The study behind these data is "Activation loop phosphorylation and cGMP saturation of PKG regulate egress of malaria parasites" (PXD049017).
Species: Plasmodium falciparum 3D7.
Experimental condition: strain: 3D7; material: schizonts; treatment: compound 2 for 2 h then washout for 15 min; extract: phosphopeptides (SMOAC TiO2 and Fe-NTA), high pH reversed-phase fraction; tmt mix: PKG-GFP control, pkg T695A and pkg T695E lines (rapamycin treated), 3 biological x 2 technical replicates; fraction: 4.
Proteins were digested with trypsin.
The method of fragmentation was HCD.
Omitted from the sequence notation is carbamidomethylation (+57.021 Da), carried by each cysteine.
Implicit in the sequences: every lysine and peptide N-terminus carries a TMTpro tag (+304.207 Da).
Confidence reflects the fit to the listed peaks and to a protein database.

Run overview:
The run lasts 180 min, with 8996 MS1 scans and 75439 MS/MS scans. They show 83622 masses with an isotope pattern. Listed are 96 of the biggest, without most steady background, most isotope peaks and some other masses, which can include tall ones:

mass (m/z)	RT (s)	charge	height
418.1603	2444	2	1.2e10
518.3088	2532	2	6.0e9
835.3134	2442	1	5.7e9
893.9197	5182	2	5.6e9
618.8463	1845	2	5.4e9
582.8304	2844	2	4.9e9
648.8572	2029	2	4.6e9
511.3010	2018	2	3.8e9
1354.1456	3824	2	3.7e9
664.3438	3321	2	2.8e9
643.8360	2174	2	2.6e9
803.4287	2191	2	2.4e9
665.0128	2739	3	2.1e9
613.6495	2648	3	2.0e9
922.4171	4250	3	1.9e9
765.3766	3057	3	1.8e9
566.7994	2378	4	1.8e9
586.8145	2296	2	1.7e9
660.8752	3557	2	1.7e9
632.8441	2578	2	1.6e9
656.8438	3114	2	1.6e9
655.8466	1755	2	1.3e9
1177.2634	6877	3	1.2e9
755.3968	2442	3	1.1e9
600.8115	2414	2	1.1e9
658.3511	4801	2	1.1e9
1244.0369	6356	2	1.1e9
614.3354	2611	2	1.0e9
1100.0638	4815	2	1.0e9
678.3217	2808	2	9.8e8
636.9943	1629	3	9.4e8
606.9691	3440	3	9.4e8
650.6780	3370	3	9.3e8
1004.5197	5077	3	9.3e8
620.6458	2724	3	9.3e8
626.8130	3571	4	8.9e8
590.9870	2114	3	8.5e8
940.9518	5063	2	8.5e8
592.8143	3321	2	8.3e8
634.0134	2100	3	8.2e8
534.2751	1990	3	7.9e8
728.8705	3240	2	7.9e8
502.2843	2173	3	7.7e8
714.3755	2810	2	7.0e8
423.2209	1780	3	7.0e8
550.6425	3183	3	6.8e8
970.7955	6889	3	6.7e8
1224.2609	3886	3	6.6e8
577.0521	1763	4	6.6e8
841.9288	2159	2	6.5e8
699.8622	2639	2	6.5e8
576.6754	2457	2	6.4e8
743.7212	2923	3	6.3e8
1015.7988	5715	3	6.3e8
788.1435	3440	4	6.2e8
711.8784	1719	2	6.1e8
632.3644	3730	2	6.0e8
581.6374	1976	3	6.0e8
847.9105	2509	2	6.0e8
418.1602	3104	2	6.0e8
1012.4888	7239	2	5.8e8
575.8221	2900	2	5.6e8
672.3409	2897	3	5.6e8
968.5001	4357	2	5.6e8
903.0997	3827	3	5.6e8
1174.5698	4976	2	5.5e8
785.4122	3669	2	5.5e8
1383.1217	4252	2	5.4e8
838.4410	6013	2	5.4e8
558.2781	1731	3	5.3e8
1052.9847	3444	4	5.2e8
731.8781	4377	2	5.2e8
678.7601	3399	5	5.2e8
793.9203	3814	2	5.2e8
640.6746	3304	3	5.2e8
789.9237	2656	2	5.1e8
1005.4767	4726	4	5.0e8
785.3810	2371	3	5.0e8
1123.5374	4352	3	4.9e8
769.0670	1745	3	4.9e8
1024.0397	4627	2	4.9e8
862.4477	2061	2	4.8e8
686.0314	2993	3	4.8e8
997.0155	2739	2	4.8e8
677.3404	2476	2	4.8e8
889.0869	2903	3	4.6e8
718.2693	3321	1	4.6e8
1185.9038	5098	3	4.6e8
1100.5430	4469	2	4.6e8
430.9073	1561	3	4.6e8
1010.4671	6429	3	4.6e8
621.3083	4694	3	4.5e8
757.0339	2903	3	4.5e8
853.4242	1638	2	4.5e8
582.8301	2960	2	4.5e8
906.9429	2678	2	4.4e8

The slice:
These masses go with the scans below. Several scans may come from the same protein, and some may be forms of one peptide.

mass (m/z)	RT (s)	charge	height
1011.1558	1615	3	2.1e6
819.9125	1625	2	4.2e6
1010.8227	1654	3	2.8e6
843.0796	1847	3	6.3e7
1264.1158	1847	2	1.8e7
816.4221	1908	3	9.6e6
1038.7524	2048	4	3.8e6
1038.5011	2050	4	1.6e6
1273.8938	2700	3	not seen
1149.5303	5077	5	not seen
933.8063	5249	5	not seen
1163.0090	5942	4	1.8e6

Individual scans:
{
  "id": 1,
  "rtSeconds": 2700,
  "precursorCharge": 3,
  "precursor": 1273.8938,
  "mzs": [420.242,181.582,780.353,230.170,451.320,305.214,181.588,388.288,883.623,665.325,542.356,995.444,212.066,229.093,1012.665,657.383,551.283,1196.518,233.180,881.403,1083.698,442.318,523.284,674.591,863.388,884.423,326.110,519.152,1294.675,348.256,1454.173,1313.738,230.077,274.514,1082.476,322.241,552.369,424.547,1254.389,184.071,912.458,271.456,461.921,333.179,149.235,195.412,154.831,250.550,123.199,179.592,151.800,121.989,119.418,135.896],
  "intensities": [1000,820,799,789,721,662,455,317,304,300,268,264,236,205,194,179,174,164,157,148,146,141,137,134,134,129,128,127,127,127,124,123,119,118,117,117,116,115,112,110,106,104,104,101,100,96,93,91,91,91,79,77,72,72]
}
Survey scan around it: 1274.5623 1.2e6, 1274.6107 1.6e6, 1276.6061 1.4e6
Labelled peaks: nothing assigned
Assignment: not identified

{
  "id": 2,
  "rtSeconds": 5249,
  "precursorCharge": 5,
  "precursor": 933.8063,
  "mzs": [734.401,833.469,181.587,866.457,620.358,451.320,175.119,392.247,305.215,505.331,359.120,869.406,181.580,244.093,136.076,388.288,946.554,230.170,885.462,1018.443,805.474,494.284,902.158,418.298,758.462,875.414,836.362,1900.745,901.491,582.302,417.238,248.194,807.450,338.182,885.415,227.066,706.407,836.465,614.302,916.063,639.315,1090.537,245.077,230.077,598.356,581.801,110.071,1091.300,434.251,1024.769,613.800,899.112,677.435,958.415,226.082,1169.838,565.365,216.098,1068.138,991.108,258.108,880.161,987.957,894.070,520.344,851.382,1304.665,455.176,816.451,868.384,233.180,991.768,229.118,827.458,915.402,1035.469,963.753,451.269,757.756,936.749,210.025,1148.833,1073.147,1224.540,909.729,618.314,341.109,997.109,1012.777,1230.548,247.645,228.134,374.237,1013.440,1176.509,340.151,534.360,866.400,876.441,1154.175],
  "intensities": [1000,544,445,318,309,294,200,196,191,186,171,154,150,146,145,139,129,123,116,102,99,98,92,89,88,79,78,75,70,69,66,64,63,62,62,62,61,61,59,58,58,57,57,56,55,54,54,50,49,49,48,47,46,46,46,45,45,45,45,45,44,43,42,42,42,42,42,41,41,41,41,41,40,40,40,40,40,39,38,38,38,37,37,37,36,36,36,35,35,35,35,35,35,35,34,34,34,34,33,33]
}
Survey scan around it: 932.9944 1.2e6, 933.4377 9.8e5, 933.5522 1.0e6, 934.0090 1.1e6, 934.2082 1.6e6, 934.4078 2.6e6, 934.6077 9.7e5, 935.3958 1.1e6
Labelled peaks: 110.071 (Imm-H), 136.076 (Imm-Y), 175.119 (y(1)), 247.645 (y(3)(2+)), 305.215 (intact tag), 341.109 (int. NED-18), 359.120 (int. NED), 392.247 (b(1)), 494.284 (y(3)), 505.331 (b(2)), 581.801 (y(9)-64(2+)), 582.302 (y(9)-64(2+) 13C), 613.800 (y(9)(2+)), 614.302 (y(9)(2+) 13C), 620.358 (b(3)), 706.407 (a(4)), 734.401 (b(4)), 805.474 (a(5)), 833.469 (b(5)), 866.400 (y(6)-18), 946.554 (b(6)), 1304.665 (b(9))
Assignment: SLDNVINEDIYEQQNS[Phospho]HET[Phospho]ETERDDLQTM[Oxidation]QDYRR
Probability: 20%
Lower-ranked matches: SLDNVINEDIYEQQNS[Phospho]HETET[Phospho]ERDDLQTM[Oxidation]QDYRR 20%; SLDNVINEDIY[Phospho]EQQNS[Phospho]HETETERDDLQTM[Oxidation]QDYRR 20%; SLDNVINEDIY[Phospho]EQQNSHET[Phospho]ETERDDLQTM[Oxidation]QDYRR 10%
From: SURP motif domain-containing protein (PF3D7_0624200, C6KT78), if the peptide is right

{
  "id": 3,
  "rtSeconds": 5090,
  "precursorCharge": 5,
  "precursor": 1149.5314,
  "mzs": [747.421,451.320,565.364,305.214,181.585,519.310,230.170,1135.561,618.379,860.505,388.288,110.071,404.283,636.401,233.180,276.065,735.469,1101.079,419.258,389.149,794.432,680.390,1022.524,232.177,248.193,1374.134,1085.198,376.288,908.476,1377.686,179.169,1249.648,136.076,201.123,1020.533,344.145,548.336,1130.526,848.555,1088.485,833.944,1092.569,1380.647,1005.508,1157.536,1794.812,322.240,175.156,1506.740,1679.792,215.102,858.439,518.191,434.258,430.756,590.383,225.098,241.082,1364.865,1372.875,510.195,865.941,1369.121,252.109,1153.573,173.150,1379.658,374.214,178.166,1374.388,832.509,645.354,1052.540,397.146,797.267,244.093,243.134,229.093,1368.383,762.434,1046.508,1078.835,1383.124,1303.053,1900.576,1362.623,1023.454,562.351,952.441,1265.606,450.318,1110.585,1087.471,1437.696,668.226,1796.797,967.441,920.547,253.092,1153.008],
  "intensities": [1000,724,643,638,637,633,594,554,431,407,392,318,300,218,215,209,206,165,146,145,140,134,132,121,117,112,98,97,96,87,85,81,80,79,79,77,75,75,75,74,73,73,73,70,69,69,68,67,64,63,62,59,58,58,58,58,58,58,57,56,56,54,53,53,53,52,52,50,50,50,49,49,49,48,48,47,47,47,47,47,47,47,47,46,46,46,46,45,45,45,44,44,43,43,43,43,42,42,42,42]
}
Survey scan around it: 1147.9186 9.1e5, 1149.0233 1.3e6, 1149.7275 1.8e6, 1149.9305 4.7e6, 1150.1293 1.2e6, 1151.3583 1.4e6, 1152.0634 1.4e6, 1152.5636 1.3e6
Labelled peaks: 110.071 (Imm-H), 215.102 (int. DV), 225.098 (int. DH-28), 229.093 (int. NN), 243.134 (int. EL), 244.093 (int. NE), 252.109 (int. HN), 253.092 (int. DH), 276.065 (int. CD), 305.214 (intact tag), 344.145 (int. DVE), 376.288 (a(1)), 389.149 (int. LCD), 404.283 (b(1)), 451.320 (y(1)), 510.195 (int. HNEE), 518.191 (int. ELCD), 519.310 (b(2)), 548.336 (y(2)-17), 562.351 (int. EK), 565.364 (y(2)), 590.383 (a(3)), 618.379 (b(3)), 680.390 (y(3)), 747.421 (b(4)), 794.432 (y(4)), 832.509 (a(5)), 860.505 (b(5)), 908.476 (y(5)), 1020.533 (b(6)), 1022.524 (y(6)), 1087.471 (b(16)(2+)), 1135.561 (b(7)), 1265.606 (y(8)), 1362.623 (y(9)-17), 1377.686 (b(9)), 1379.658 (y(9)), 1506.740 (b(10))
Assignment: VDVELCDIEEGDDHNEEANDEVEEKS[Phospho]KEDNNENNNDNK
Probability: 90%
From: threonine--tRNA ligase (PF3D7_1126000, Q8IIA4)

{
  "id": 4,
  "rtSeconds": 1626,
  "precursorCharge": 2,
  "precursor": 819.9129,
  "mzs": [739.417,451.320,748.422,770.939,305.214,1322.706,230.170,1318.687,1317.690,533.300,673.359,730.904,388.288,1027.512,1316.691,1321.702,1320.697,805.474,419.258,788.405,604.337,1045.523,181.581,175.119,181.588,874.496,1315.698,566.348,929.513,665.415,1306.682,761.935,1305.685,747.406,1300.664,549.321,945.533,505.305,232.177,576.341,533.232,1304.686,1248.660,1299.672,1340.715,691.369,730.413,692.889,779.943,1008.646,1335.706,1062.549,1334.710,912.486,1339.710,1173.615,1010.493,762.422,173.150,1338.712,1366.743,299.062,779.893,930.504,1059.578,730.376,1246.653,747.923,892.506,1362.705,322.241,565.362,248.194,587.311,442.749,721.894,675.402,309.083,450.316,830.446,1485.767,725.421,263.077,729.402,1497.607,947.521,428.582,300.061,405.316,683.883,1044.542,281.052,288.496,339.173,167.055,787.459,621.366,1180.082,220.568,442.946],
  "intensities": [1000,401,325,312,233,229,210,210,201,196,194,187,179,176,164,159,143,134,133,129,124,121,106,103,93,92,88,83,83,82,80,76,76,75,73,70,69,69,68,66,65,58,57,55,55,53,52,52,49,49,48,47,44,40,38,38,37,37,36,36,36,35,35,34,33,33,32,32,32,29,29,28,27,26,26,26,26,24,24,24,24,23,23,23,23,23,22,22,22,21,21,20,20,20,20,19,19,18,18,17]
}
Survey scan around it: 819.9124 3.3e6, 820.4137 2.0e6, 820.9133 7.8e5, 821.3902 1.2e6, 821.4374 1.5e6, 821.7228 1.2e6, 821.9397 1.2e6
Labelled peaks: nothing assigned
Assignment: no confident match

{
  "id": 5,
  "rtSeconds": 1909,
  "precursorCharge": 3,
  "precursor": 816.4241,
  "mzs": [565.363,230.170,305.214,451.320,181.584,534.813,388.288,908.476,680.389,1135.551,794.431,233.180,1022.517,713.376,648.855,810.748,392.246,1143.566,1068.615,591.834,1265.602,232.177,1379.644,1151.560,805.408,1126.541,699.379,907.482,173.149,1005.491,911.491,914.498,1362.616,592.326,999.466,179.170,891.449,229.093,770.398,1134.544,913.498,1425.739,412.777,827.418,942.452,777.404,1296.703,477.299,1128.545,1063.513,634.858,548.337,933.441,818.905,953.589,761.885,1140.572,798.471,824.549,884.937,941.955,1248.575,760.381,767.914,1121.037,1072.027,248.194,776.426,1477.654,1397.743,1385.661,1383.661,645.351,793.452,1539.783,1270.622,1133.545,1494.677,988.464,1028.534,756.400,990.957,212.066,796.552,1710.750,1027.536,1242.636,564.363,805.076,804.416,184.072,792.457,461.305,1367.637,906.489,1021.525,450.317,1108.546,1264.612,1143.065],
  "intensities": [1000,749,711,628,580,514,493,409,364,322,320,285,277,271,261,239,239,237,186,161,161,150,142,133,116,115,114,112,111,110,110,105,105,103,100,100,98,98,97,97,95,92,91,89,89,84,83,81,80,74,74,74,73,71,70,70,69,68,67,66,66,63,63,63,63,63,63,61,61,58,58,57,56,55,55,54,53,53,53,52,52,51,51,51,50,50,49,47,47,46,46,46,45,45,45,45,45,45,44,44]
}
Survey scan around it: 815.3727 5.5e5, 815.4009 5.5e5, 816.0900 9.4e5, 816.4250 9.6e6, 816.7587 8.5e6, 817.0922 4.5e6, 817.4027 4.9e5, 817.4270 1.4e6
Relative to scan 3, the neutral mass is about 3296.37 Da lighter. The peaks in common include that scan's y(1), y(2), y(3), y(4), y(5), y(6), y(8) and y(9).
Labelled peaks: 229.093 (int. NN), 305.214 (intact tag), 392.246 (b(1)), 412.777 (b(2)(2+)), 451.320 (y(1)), 477.299 (b(3)(2+)), 534.813 (b(4)(2+)), 548.337 (y(2)-17), 565.363 (y(2)), 591.834 (b(5)(2+)), 648.855 (b(6)(2+)), 680.389 (y(3)), 713.376 (b(7)(2+)), 761.885 (b(8)-17(2+)), 770.398 (b(8)(2+)), 776.426 (y(4)-18), 777.404 (y(4)-17), 794.431 (y(4)), 796.552 (a(2)), 810.748 (precursor-17(3+)), 818.905 (b(9)-17(2+)), 824.549 (b(2)), 827.418 (b(9)(2+)), 891.449 (y(5)-17), 908.476 (y(5)), 933.441 (b(11)-17(2+)), 941.955 (b(11)(2+)), 942.452 (b(11)(2+) 13C), 953.589 (b(3)), 1005.491 (y(6)-17), 1022.517 (y(6)), 1068.615 (b(4)), 1133.545 (y(7)-18), 1151.560 (y(7)), 1248.575 (y(8)-17), 1265.602 (y(8)), 1296.703 (b(6)), 1362.616 (y(9)-17), 1379.644 (y(9)), 1397.743 (a(7)), 1425.739 (b(7)), 1477.654 (y(10)-17), 1494.677 (y(10)), 1539.783 (b(8))
Assignment: SKEDNNENNNDNK
Probability: 99%
From: threonine--tRNA ligase (PF3D7_1126000, Q8IIA4)

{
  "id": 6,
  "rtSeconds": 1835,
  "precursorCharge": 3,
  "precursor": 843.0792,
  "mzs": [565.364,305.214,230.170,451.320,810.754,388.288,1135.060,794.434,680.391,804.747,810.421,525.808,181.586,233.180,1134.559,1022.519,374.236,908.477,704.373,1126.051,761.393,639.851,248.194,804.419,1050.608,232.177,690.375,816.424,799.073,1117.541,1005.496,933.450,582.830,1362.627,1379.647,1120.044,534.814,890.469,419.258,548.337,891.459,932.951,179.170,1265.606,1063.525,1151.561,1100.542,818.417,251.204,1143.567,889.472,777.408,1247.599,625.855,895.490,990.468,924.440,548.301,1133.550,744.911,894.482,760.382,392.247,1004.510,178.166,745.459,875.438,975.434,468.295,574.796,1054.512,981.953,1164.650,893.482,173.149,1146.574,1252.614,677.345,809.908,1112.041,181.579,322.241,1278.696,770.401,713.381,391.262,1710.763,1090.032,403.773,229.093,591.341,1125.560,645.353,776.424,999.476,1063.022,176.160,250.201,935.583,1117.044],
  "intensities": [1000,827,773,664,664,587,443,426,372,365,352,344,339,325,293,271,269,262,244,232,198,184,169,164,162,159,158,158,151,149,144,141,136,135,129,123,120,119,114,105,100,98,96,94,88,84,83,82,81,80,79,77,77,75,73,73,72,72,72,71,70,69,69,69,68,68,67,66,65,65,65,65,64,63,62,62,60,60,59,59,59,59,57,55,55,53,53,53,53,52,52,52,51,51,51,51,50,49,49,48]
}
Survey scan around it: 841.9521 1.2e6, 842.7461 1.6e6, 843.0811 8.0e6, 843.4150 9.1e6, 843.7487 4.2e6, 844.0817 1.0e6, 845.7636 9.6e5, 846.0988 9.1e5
Relative to scan 5, the neutral mass is about 79.97 Da heavier. Recurring here: that scan's y(2), y(3), y(4), y(5), y(6), y(7), y(8) and y(9). Moved by the same mass, divided by the ion's charge: that scan's b(4)(2+) to 574.796.
Labelled peaks: 229.093 (int. NN), 305.214 (intact tag), 403.773 (b(2)-98(2+)), 451.320 (y(1)), 468.295 (b(3)-98(2+)), 525.808 (b(4)-98(2+)), 548.337 (y(2)-17), 565.364 (y(2)), 574.796 (b(4)(2+)), 582.830 (b(5)-98(2+)), 639.851 (b(6)-98(2+)), 680.391 (y(3)), 704.373 (b(7)-98(2+)), 761.393 (b(8)-98(2+)), 776.424 (y(4)-18), 777.408 (y(4)-17), 794.434 (y(4)), 810.421 (precursor-98(3+)), 810.754 (precursor-98(3+) 13C), 818.417 (b(9)-98(2+)), 875.438 (b(10)-98(2+)), 890.469 (y(5)-18), 908.477 (y(5)), 932.951 (b(11)-98(2+)), 933.450 (b(11)-98(2+) 13C), 935.583 (b(3)-98), 1004.510 (y(6)-18), 1005.496 (y(6)-17), 1022.519 (y(6)), 1050.608 (b(4)-98), 1133.550 (y(7)-18), 1151.561 (y(7)), 1164.650 (b(5)-98), 1247.599 (y(8)-18), 1265.606 (y(8)), 1278.696 (b(6)-98), 1362.627 (y(9)-17), 1379.647 (y(9))
Assignment: S[Phospho]KEDNNENNNDNK
Probability: 99%
From: threonine--tRNA ligase (PF3D7_1126000, Q8IIA4)

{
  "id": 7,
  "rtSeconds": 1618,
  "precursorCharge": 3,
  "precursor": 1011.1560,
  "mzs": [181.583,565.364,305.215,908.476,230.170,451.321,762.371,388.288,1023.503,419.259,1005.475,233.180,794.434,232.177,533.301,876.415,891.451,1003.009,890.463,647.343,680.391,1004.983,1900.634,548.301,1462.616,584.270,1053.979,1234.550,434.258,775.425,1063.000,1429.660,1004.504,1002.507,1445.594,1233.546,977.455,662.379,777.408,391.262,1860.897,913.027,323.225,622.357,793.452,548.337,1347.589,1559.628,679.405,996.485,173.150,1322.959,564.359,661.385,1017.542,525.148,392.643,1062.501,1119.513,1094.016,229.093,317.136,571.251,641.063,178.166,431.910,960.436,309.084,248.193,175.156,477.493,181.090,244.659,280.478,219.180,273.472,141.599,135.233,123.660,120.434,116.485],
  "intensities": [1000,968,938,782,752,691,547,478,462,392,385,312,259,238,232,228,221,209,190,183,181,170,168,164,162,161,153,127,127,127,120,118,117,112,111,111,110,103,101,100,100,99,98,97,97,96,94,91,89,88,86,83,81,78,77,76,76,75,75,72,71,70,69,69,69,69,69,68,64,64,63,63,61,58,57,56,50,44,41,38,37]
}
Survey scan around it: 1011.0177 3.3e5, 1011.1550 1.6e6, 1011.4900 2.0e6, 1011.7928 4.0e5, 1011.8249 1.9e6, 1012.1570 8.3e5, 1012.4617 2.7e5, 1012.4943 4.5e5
Labelled peaks: 229.093 (int. NN), 305.215 (intact tag), 391.262 (a(1)), 419.259 (b(1)), 451.321 (y(1)), 533.301 (b(2)), 548.337 (y(2)-17), 565.364 (y(2)), 647.343 (b(3)), 662.379 (y(3)-18), 680.391 (y(3)), 762.371 (b(4)), 777.408 (y(4)-17), 794.434 (y(4)), 876.415 (b(5)), 890.463 (y(5)-18), 891.451 (y(5)-17), 908.476 (y(5)), 1004.983 (b(12)(2+)), 1023.503 (y(6)), 1053.979 (b(13)-17(2+)), 1062.501 (b(13)(2+)), 1063.000 (b(13)(2+) 13C), 1233.546 (b(8)), 1234.550 (b(8) 13C), 1347.589 (b(9)), 1445.594 (b(10)-17), 1462.616 (b(10)), 1559.628 (b(11)-17)
Assignment: NNNDNENNNDNKN[Deamidated]NNDNK
Probability: 90%
From: threonine--tRNA ligase (PF3D7_1126000, Q8IIA4)

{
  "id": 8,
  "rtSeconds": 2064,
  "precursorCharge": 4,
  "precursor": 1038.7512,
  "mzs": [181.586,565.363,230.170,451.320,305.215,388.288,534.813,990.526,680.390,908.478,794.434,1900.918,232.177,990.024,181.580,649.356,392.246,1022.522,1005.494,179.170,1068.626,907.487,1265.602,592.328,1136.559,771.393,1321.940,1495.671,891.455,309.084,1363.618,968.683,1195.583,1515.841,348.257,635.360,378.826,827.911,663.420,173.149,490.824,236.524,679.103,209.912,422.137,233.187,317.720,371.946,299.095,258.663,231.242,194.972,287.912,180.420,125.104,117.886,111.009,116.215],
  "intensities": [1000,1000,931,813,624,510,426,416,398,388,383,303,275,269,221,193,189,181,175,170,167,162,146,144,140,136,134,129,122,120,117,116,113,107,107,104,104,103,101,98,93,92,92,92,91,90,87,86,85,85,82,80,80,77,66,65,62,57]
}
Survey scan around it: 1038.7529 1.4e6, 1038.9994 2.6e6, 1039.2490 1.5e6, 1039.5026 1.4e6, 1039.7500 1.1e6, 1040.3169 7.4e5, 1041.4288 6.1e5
Against scan 5, the neutral mass is about 1704.73 Da heavier. Shared peaks include scan 5's b(4)(2+), y(1), y(2), y(3), y(4), y(5), y(6) and y(8).
Labelled peaks: 305.215 (intact tag), 392.246 (b(1)), 451.320 (y(1)), 534.813 (b(4)(2+)), 565.363 (y(2)), 592.328 (b(5)(2+)), 680.390 (y(3)), 794.434 (y(4)), 827.911 (b(9)(2+)), 891.455 (y(5)-17), 908.478 (y(5)), 1005.494 (y(6)-17), 1022.522 (y(6)), 1068.626 (b(4)), 1265.602 (y(8))
Assignment: SKEDN[Deamidated]NENNNDNKNNNDNENNNDNK
Probability: 90%
Lower-ranked matches: SKEDNN[Deamidated]ENNNDNKNNNDNENNNDNK 5%
From: threonine--tRNA ligase (PF3D7_1126000, Q8IIA4)

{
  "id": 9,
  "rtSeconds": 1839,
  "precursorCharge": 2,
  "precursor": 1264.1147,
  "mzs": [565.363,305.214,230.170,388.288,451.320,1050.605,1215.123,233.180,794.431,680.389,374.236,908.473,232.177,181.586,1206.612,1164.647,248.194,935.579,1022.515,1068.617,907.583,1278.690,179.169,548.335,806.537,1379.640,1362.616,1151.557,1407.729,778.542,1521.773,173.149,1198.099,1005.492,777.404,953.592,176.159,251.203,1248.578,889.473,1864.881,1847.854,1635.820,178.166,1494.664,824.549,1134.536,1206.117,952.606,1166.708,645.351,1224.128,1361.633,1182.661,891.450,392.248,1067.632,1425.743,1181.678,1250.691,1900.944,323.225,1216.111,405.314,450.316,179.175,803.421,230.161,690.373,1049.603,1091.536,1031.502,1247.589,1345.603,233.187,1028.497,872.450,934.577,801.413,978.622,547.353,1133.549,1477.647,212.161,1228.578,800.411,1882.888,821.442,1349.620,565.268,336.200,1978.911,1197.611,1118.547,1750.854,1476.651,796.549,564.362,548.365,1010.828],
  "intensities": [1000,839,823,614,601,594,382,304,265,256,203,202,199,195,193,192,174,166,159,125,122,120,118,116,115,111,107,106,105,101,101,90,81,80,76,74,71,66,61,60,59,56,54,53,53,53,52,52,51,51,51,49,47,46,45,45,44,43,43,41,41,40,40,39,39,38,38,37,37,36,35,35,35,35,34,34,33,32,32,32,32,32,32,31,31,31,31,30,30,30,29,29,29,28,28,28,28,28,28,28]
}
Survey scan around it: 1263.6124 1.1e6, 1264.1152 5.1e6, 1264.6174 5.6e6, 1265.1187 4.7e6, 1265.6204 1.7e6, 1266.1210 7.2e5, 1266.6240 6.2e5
Same neutral mass as scan 6, at another charge and at about the same time. The peaks in common include scan 6's y(1), y(2), y(3), y(4), y(5), y(6), y(7) and y(9).
Labelled peaks: 305.214 (intact tag), 451.320 (y(1)), 547.353 (y(2)-18), 548.335 (y(2)-17), 565.363 (y(2)), 680.389 (y(3)), 777.404 (y(4)-17), 794.431 (y(4)), 806.537 (b(2)-98), 891.450 (y(5)-17), 908.473 (y(5)), 935.579 (b(3)-98), 1005.492 (y(6)-17), 1022.515 (y(6)), 1028.497 (y(12)(2+)), 1050.605 (b(4)-98), 1133.549 (y(7)-18), 1134.536 (y(7)-17), 1151.557 (y(7)), 1164.647 (b(5)-98), 1215.123 (precursor-98(2+)), 1247.589 (y(8)-18), 1248.578 (y(8)-17), 1278.690 (b(6)-98), 1361.633 (y(9)-18), 1362.616 (y(9)-17), 1379.640 (y(9)), 1407.729 (b(7)-98), 1476.651 (y(10)-18), 1477.647 (y(10)-17), 1494.664 (y(10)), 1521.773 (b(8)-98), 1635.820 (b(9)-98), 1847.854 (b(10)), 1864.881 (b(11)-98), 1978.911 (b(12)-98)
Assignment: S[Phospho]KEDNNENNNDNK
Probability: 99%
From: threonine--tRNA ligase (PF3D7_1126000, Q8IIA4)

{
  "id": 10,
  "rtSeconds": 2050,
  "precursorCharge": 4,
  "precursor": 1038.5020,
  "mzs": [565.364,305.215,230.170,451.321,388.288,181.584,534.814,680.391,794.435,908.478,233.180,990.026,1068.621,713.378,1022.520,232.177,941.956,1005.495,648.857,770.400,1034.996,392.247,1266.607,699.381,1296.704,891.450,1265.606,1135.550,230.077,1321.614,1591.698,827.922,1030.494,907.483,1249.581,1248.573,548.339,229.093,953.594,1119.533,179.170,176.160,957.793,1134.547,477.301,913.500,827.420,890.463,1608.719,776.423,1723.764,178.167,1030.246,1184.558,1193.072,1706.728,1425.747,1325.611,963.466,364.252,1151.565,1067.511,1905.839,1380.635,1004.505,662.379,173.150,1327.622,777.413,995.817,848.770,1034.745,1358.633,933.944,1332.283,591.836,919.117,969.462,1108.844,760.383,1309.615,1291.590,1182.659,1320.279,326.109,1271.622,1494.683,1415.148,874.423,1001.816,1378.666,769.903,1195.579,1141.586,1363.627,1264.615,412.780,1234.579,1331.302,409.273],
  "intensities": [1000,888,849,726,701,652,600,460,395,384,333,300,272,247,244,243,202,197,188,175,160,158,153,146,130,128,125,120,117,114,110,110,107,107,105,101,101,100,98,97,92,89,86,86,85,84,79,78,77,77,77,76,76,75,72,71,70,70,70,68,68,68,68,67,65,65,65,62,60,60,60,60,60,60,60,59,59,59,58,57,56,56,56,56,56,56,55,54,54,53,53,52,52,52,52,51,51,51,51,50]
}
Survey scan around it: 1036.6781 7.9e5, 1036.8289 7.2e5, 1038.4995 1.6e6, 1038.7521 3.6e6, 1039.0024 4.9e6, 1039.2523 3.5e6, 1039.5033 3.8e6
Compared with scan 8, this peptide measures about 1.00 Da lighter. Shared peaks include scan 8's b(4)(2+), y(1), y(2), y(3), y(4), y(5), y(6) and y(8). Shifted by that mass, divided by the ion's charge: that scan's b(5)(2+) to 591.836, b(9)(2+) to 827.420.
Labelled peaks: 229.093 (int. NN), 230.077 (int. DN), 305.215 (intact tag), 364.252 (a(1)), 392.247 (b(1)), 412.780 (b(2)(2+)), 451.321 (y(1)), 477.301 (b(3)(2+)), 534.814 (b(4)(2+)), 548.339 (y(2)-17), 565.364 (y(2)), 591.836 (b(5)(2+)), 648.857 (b(6)(2+)), 662.379 (y(3)-18), 680.391 (y(3)), 713.378 (b(7)(2+)), 770.400 (b(8)(2+)), 776.423 (y(4)-18), 777.413 (y(4)-17), 794.435 (y(4)), 827.420 (b(9)(2+)), 827.922 (b(9)(2+) 13C), 890.463 (y(5)-18), 891.450 (y(5)-17), 908.478 (y(5)), 941.956 (b(11)(2+)), 953.594 (b(3)), 1004.505 (y(6)-18), 1005.495 (y(6)-17), 1022.520 (y(6)), 1068.621 (b(4)), 1151.565 (y(7)), 1182.659 (b(5)), 1248.573 (y(8)-17), 1249.581 (y(8)-17 13C), 1265.606 (y(8)), 1266.607 (y(8) 13C), 1296.704 (b(6)), 1363.627 (y(18)(2+)), 1380.635 (y(9)), 1425.747 (b(7)), 1494.683 (y(10)), 1591.698 (y(11)-17), 1608.719 (y(11))
Assignment: SKEDNNENNNDNKNNNDNENNNDNK
Probability: 99%
From: threonine--tRNA ligase (PF3D7_1126000, Q8IIA4)

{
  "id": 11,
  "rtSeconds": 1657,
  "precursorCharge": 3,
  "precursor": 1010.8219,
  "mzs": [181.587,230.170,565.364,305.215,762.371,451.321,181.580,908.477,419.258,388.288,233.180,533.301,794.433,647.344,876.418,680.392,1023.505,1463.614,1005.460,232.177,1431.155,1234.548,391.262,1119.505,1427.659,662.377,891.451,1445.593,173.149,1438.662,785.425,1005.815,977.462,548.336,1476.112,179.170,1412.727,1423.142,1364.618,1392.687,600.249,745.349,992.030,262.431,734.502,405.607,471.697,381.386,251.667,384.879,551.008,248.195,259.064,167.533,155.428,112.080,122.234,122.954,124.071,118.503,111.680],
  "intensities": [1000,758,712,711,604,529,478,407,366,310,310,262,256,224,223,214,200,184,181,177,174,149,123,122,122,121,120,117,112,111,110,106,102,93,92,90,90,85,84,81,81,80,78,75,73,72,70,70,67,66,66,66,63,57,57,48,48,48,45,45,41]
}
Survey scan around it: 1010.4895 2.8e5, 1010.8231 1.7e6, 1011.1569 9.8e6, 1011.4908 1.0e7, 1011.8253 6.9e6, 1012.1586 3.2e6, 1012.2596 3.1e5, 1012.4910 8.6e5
Relative to scan 7, this peptide measures about 1.00 Da lighter. Recurring here: that scan's b(3), b(4), b(5), y(1), y(2), y(3), y(4) and y(5).
Labelled peaks: 305.215 (intact tag), 391.262 (a(1)), 419.258 (b(1)), 451.321 (y(1)), 533.301 (b(2)), 548.336 (y(2)-17), 565.364 (y(2)), 647.344 (b(3)), 662.377 (y(3)-18), 680.392 (y(3)), 745.349 (b(4)-17), 762.371 (b(4)), 794.433 (y(4)), 876.418 (b(5)), 891.451 (y(5)-17), 908.477 (y(5)), 977.462 (a(6)), 1005.460 (b(6)), 1119.505 (b(7)), 1445.593 (b(10)-17)
Assignment: NNNDNENNNDNKNNNDNK
Probability: 90%
From: threonine--tRNA ligase (PF3D7_1126000, Q8IIA4)

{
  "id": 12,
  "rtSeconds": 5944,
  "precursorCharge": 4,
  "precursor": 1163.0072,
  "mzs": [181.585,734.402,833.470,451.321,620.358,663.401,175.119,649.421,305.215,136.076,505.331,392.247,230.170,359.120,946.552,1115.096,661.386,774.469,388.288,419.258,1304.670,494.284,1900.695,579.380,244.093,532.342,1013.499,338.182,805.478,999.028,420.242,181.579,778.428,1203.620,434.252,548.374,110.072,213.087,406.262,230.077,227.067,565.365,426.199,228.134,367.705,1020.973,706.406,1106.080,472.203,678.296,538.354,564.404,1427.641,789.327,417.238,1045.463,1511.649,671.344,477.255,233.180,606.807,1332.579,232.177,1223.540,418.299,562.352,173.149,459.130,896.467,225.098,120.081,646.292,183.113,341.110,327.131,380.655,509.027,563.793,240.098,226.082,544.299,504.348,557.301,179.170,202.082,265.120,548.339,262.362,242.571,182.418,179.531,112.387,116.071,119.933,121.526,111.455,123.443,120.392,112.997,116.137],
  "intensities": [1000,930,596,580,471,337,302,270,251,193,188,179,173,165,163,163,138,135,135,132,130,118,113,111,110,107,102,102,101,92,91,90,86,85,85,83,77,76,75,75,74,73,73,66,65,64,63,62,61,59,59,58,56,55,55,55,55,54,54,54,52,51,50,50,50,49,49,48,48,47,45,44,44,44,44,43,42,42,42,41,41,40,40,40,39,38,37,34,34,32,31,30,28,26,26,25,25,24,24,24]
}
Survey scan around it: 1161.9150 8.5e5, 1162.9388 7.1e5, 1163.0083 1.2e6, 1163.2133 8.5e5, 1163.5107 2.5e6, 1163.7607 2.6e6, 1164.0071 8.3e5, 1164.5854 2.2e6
Labelled peaks: 110.072 (Imm-H), 136.076 (Imm-Y), 175.119 (y(1)), 305.215 (intact tag), 341.110 (int. NED-18), 359.120 (int. NED), 392.247 (b(1)), 426.199 (y(6)-17(2+)), 472.203 (int. INED), 477.255 (y(3)-17), 494.284 (y(3)), 505.331 (b(2)), 620.358 (b(3)), 706.406 (a(4)), 734.402 (b(4)), 805.478 (a(5)), 833.470 (b(5)), 946.552 (b(6)), 1304.670 (b(9))
Assignment: SLDNVINEDIYEQQNS[Phospho]HETETERDDLQT[Phospho]MQDYRR
Probability: 15%
Lower-ranked matches: SLDNVINEDIY[Phospho]EQQNS[Phospho]HETETERDDLQTMQDYRR 10%; SLDNVINEDIYEQQNS[Phospho]HET[Phospho]ETERDDLQTMQDYRR 10%; SLDNVINEDIYEQQNS[Phospho]HETET[Phospho]ERDDLQTMQDYRR 10%
From: SURP motif domain-containing protein (PF3D7_0624200, C6KT78), if the peptide is right

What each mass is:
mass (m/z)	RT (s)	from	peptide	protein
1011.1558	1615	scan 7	NNNDNENNNDNKN[Deamidated]NNDNK	threonine--tRNA ligase (Q8IIA4)
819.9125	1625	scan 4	no label	-
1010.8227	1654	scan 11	NNNDNENNNDNKNNNDNK	threonine--tRNA ligase (Q8IIA4)
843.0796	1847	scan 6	S[Phospho]KEDNNENNNDNK	threonine--tRNA ligase (Q8IIA4)
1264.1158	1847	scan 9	S[Phospho]KEDNNENNNDNK	threonine--tRNA ligase (Q8IIA4)
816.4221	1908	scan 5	SKEDNNENNNDNK	threonine--tRNA ligase (Q8IIA4)
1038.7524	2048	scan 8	SKEDN[Deamidated]NENNNDNKNNNDNENNNDNK (site uncertain)	threonine--tRNA ligase (Q8IIA4)
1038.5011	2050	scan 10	SKEDNNENNNDNKNNNDNENNNDNK	threonine--tRNA ligase (Q8IIA4)
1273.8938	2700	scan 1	no label	-
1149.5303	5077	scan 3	VDVELCDIEEGDDHNEEANDEVEEKS[Phospho]KEDNNENNNDNK	threonine--tRNA ligase (Q8IIA4)
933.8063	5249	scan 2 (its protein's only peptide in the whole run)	SLDNVINEDIYEQQNS[Phospho]HET[Phospho]ETERDDLQTM[Oxidation]QDYRR (only a guess)	SURP motif domain-containing protein (C6KT78), if the peptide is right (rests on one peptide)
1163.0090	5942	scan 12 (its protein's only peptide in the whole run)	SLDNVINEDIYEQQNS[Phospho]HETETERDDLQT[Phospho]MQDYRR (only a guess)	SURP motif domain-containing protein (C6KT78), if the peptide is right (rests on one peptide)

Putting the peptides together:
- Scans 3, 5, 6, 7, 8, 9, 10 and 11: 4 peptides of threonine--tRNA ligase (PF3D7_1126000, Q8IIA4). These scans cover residues 254-309 of its 1013 residues.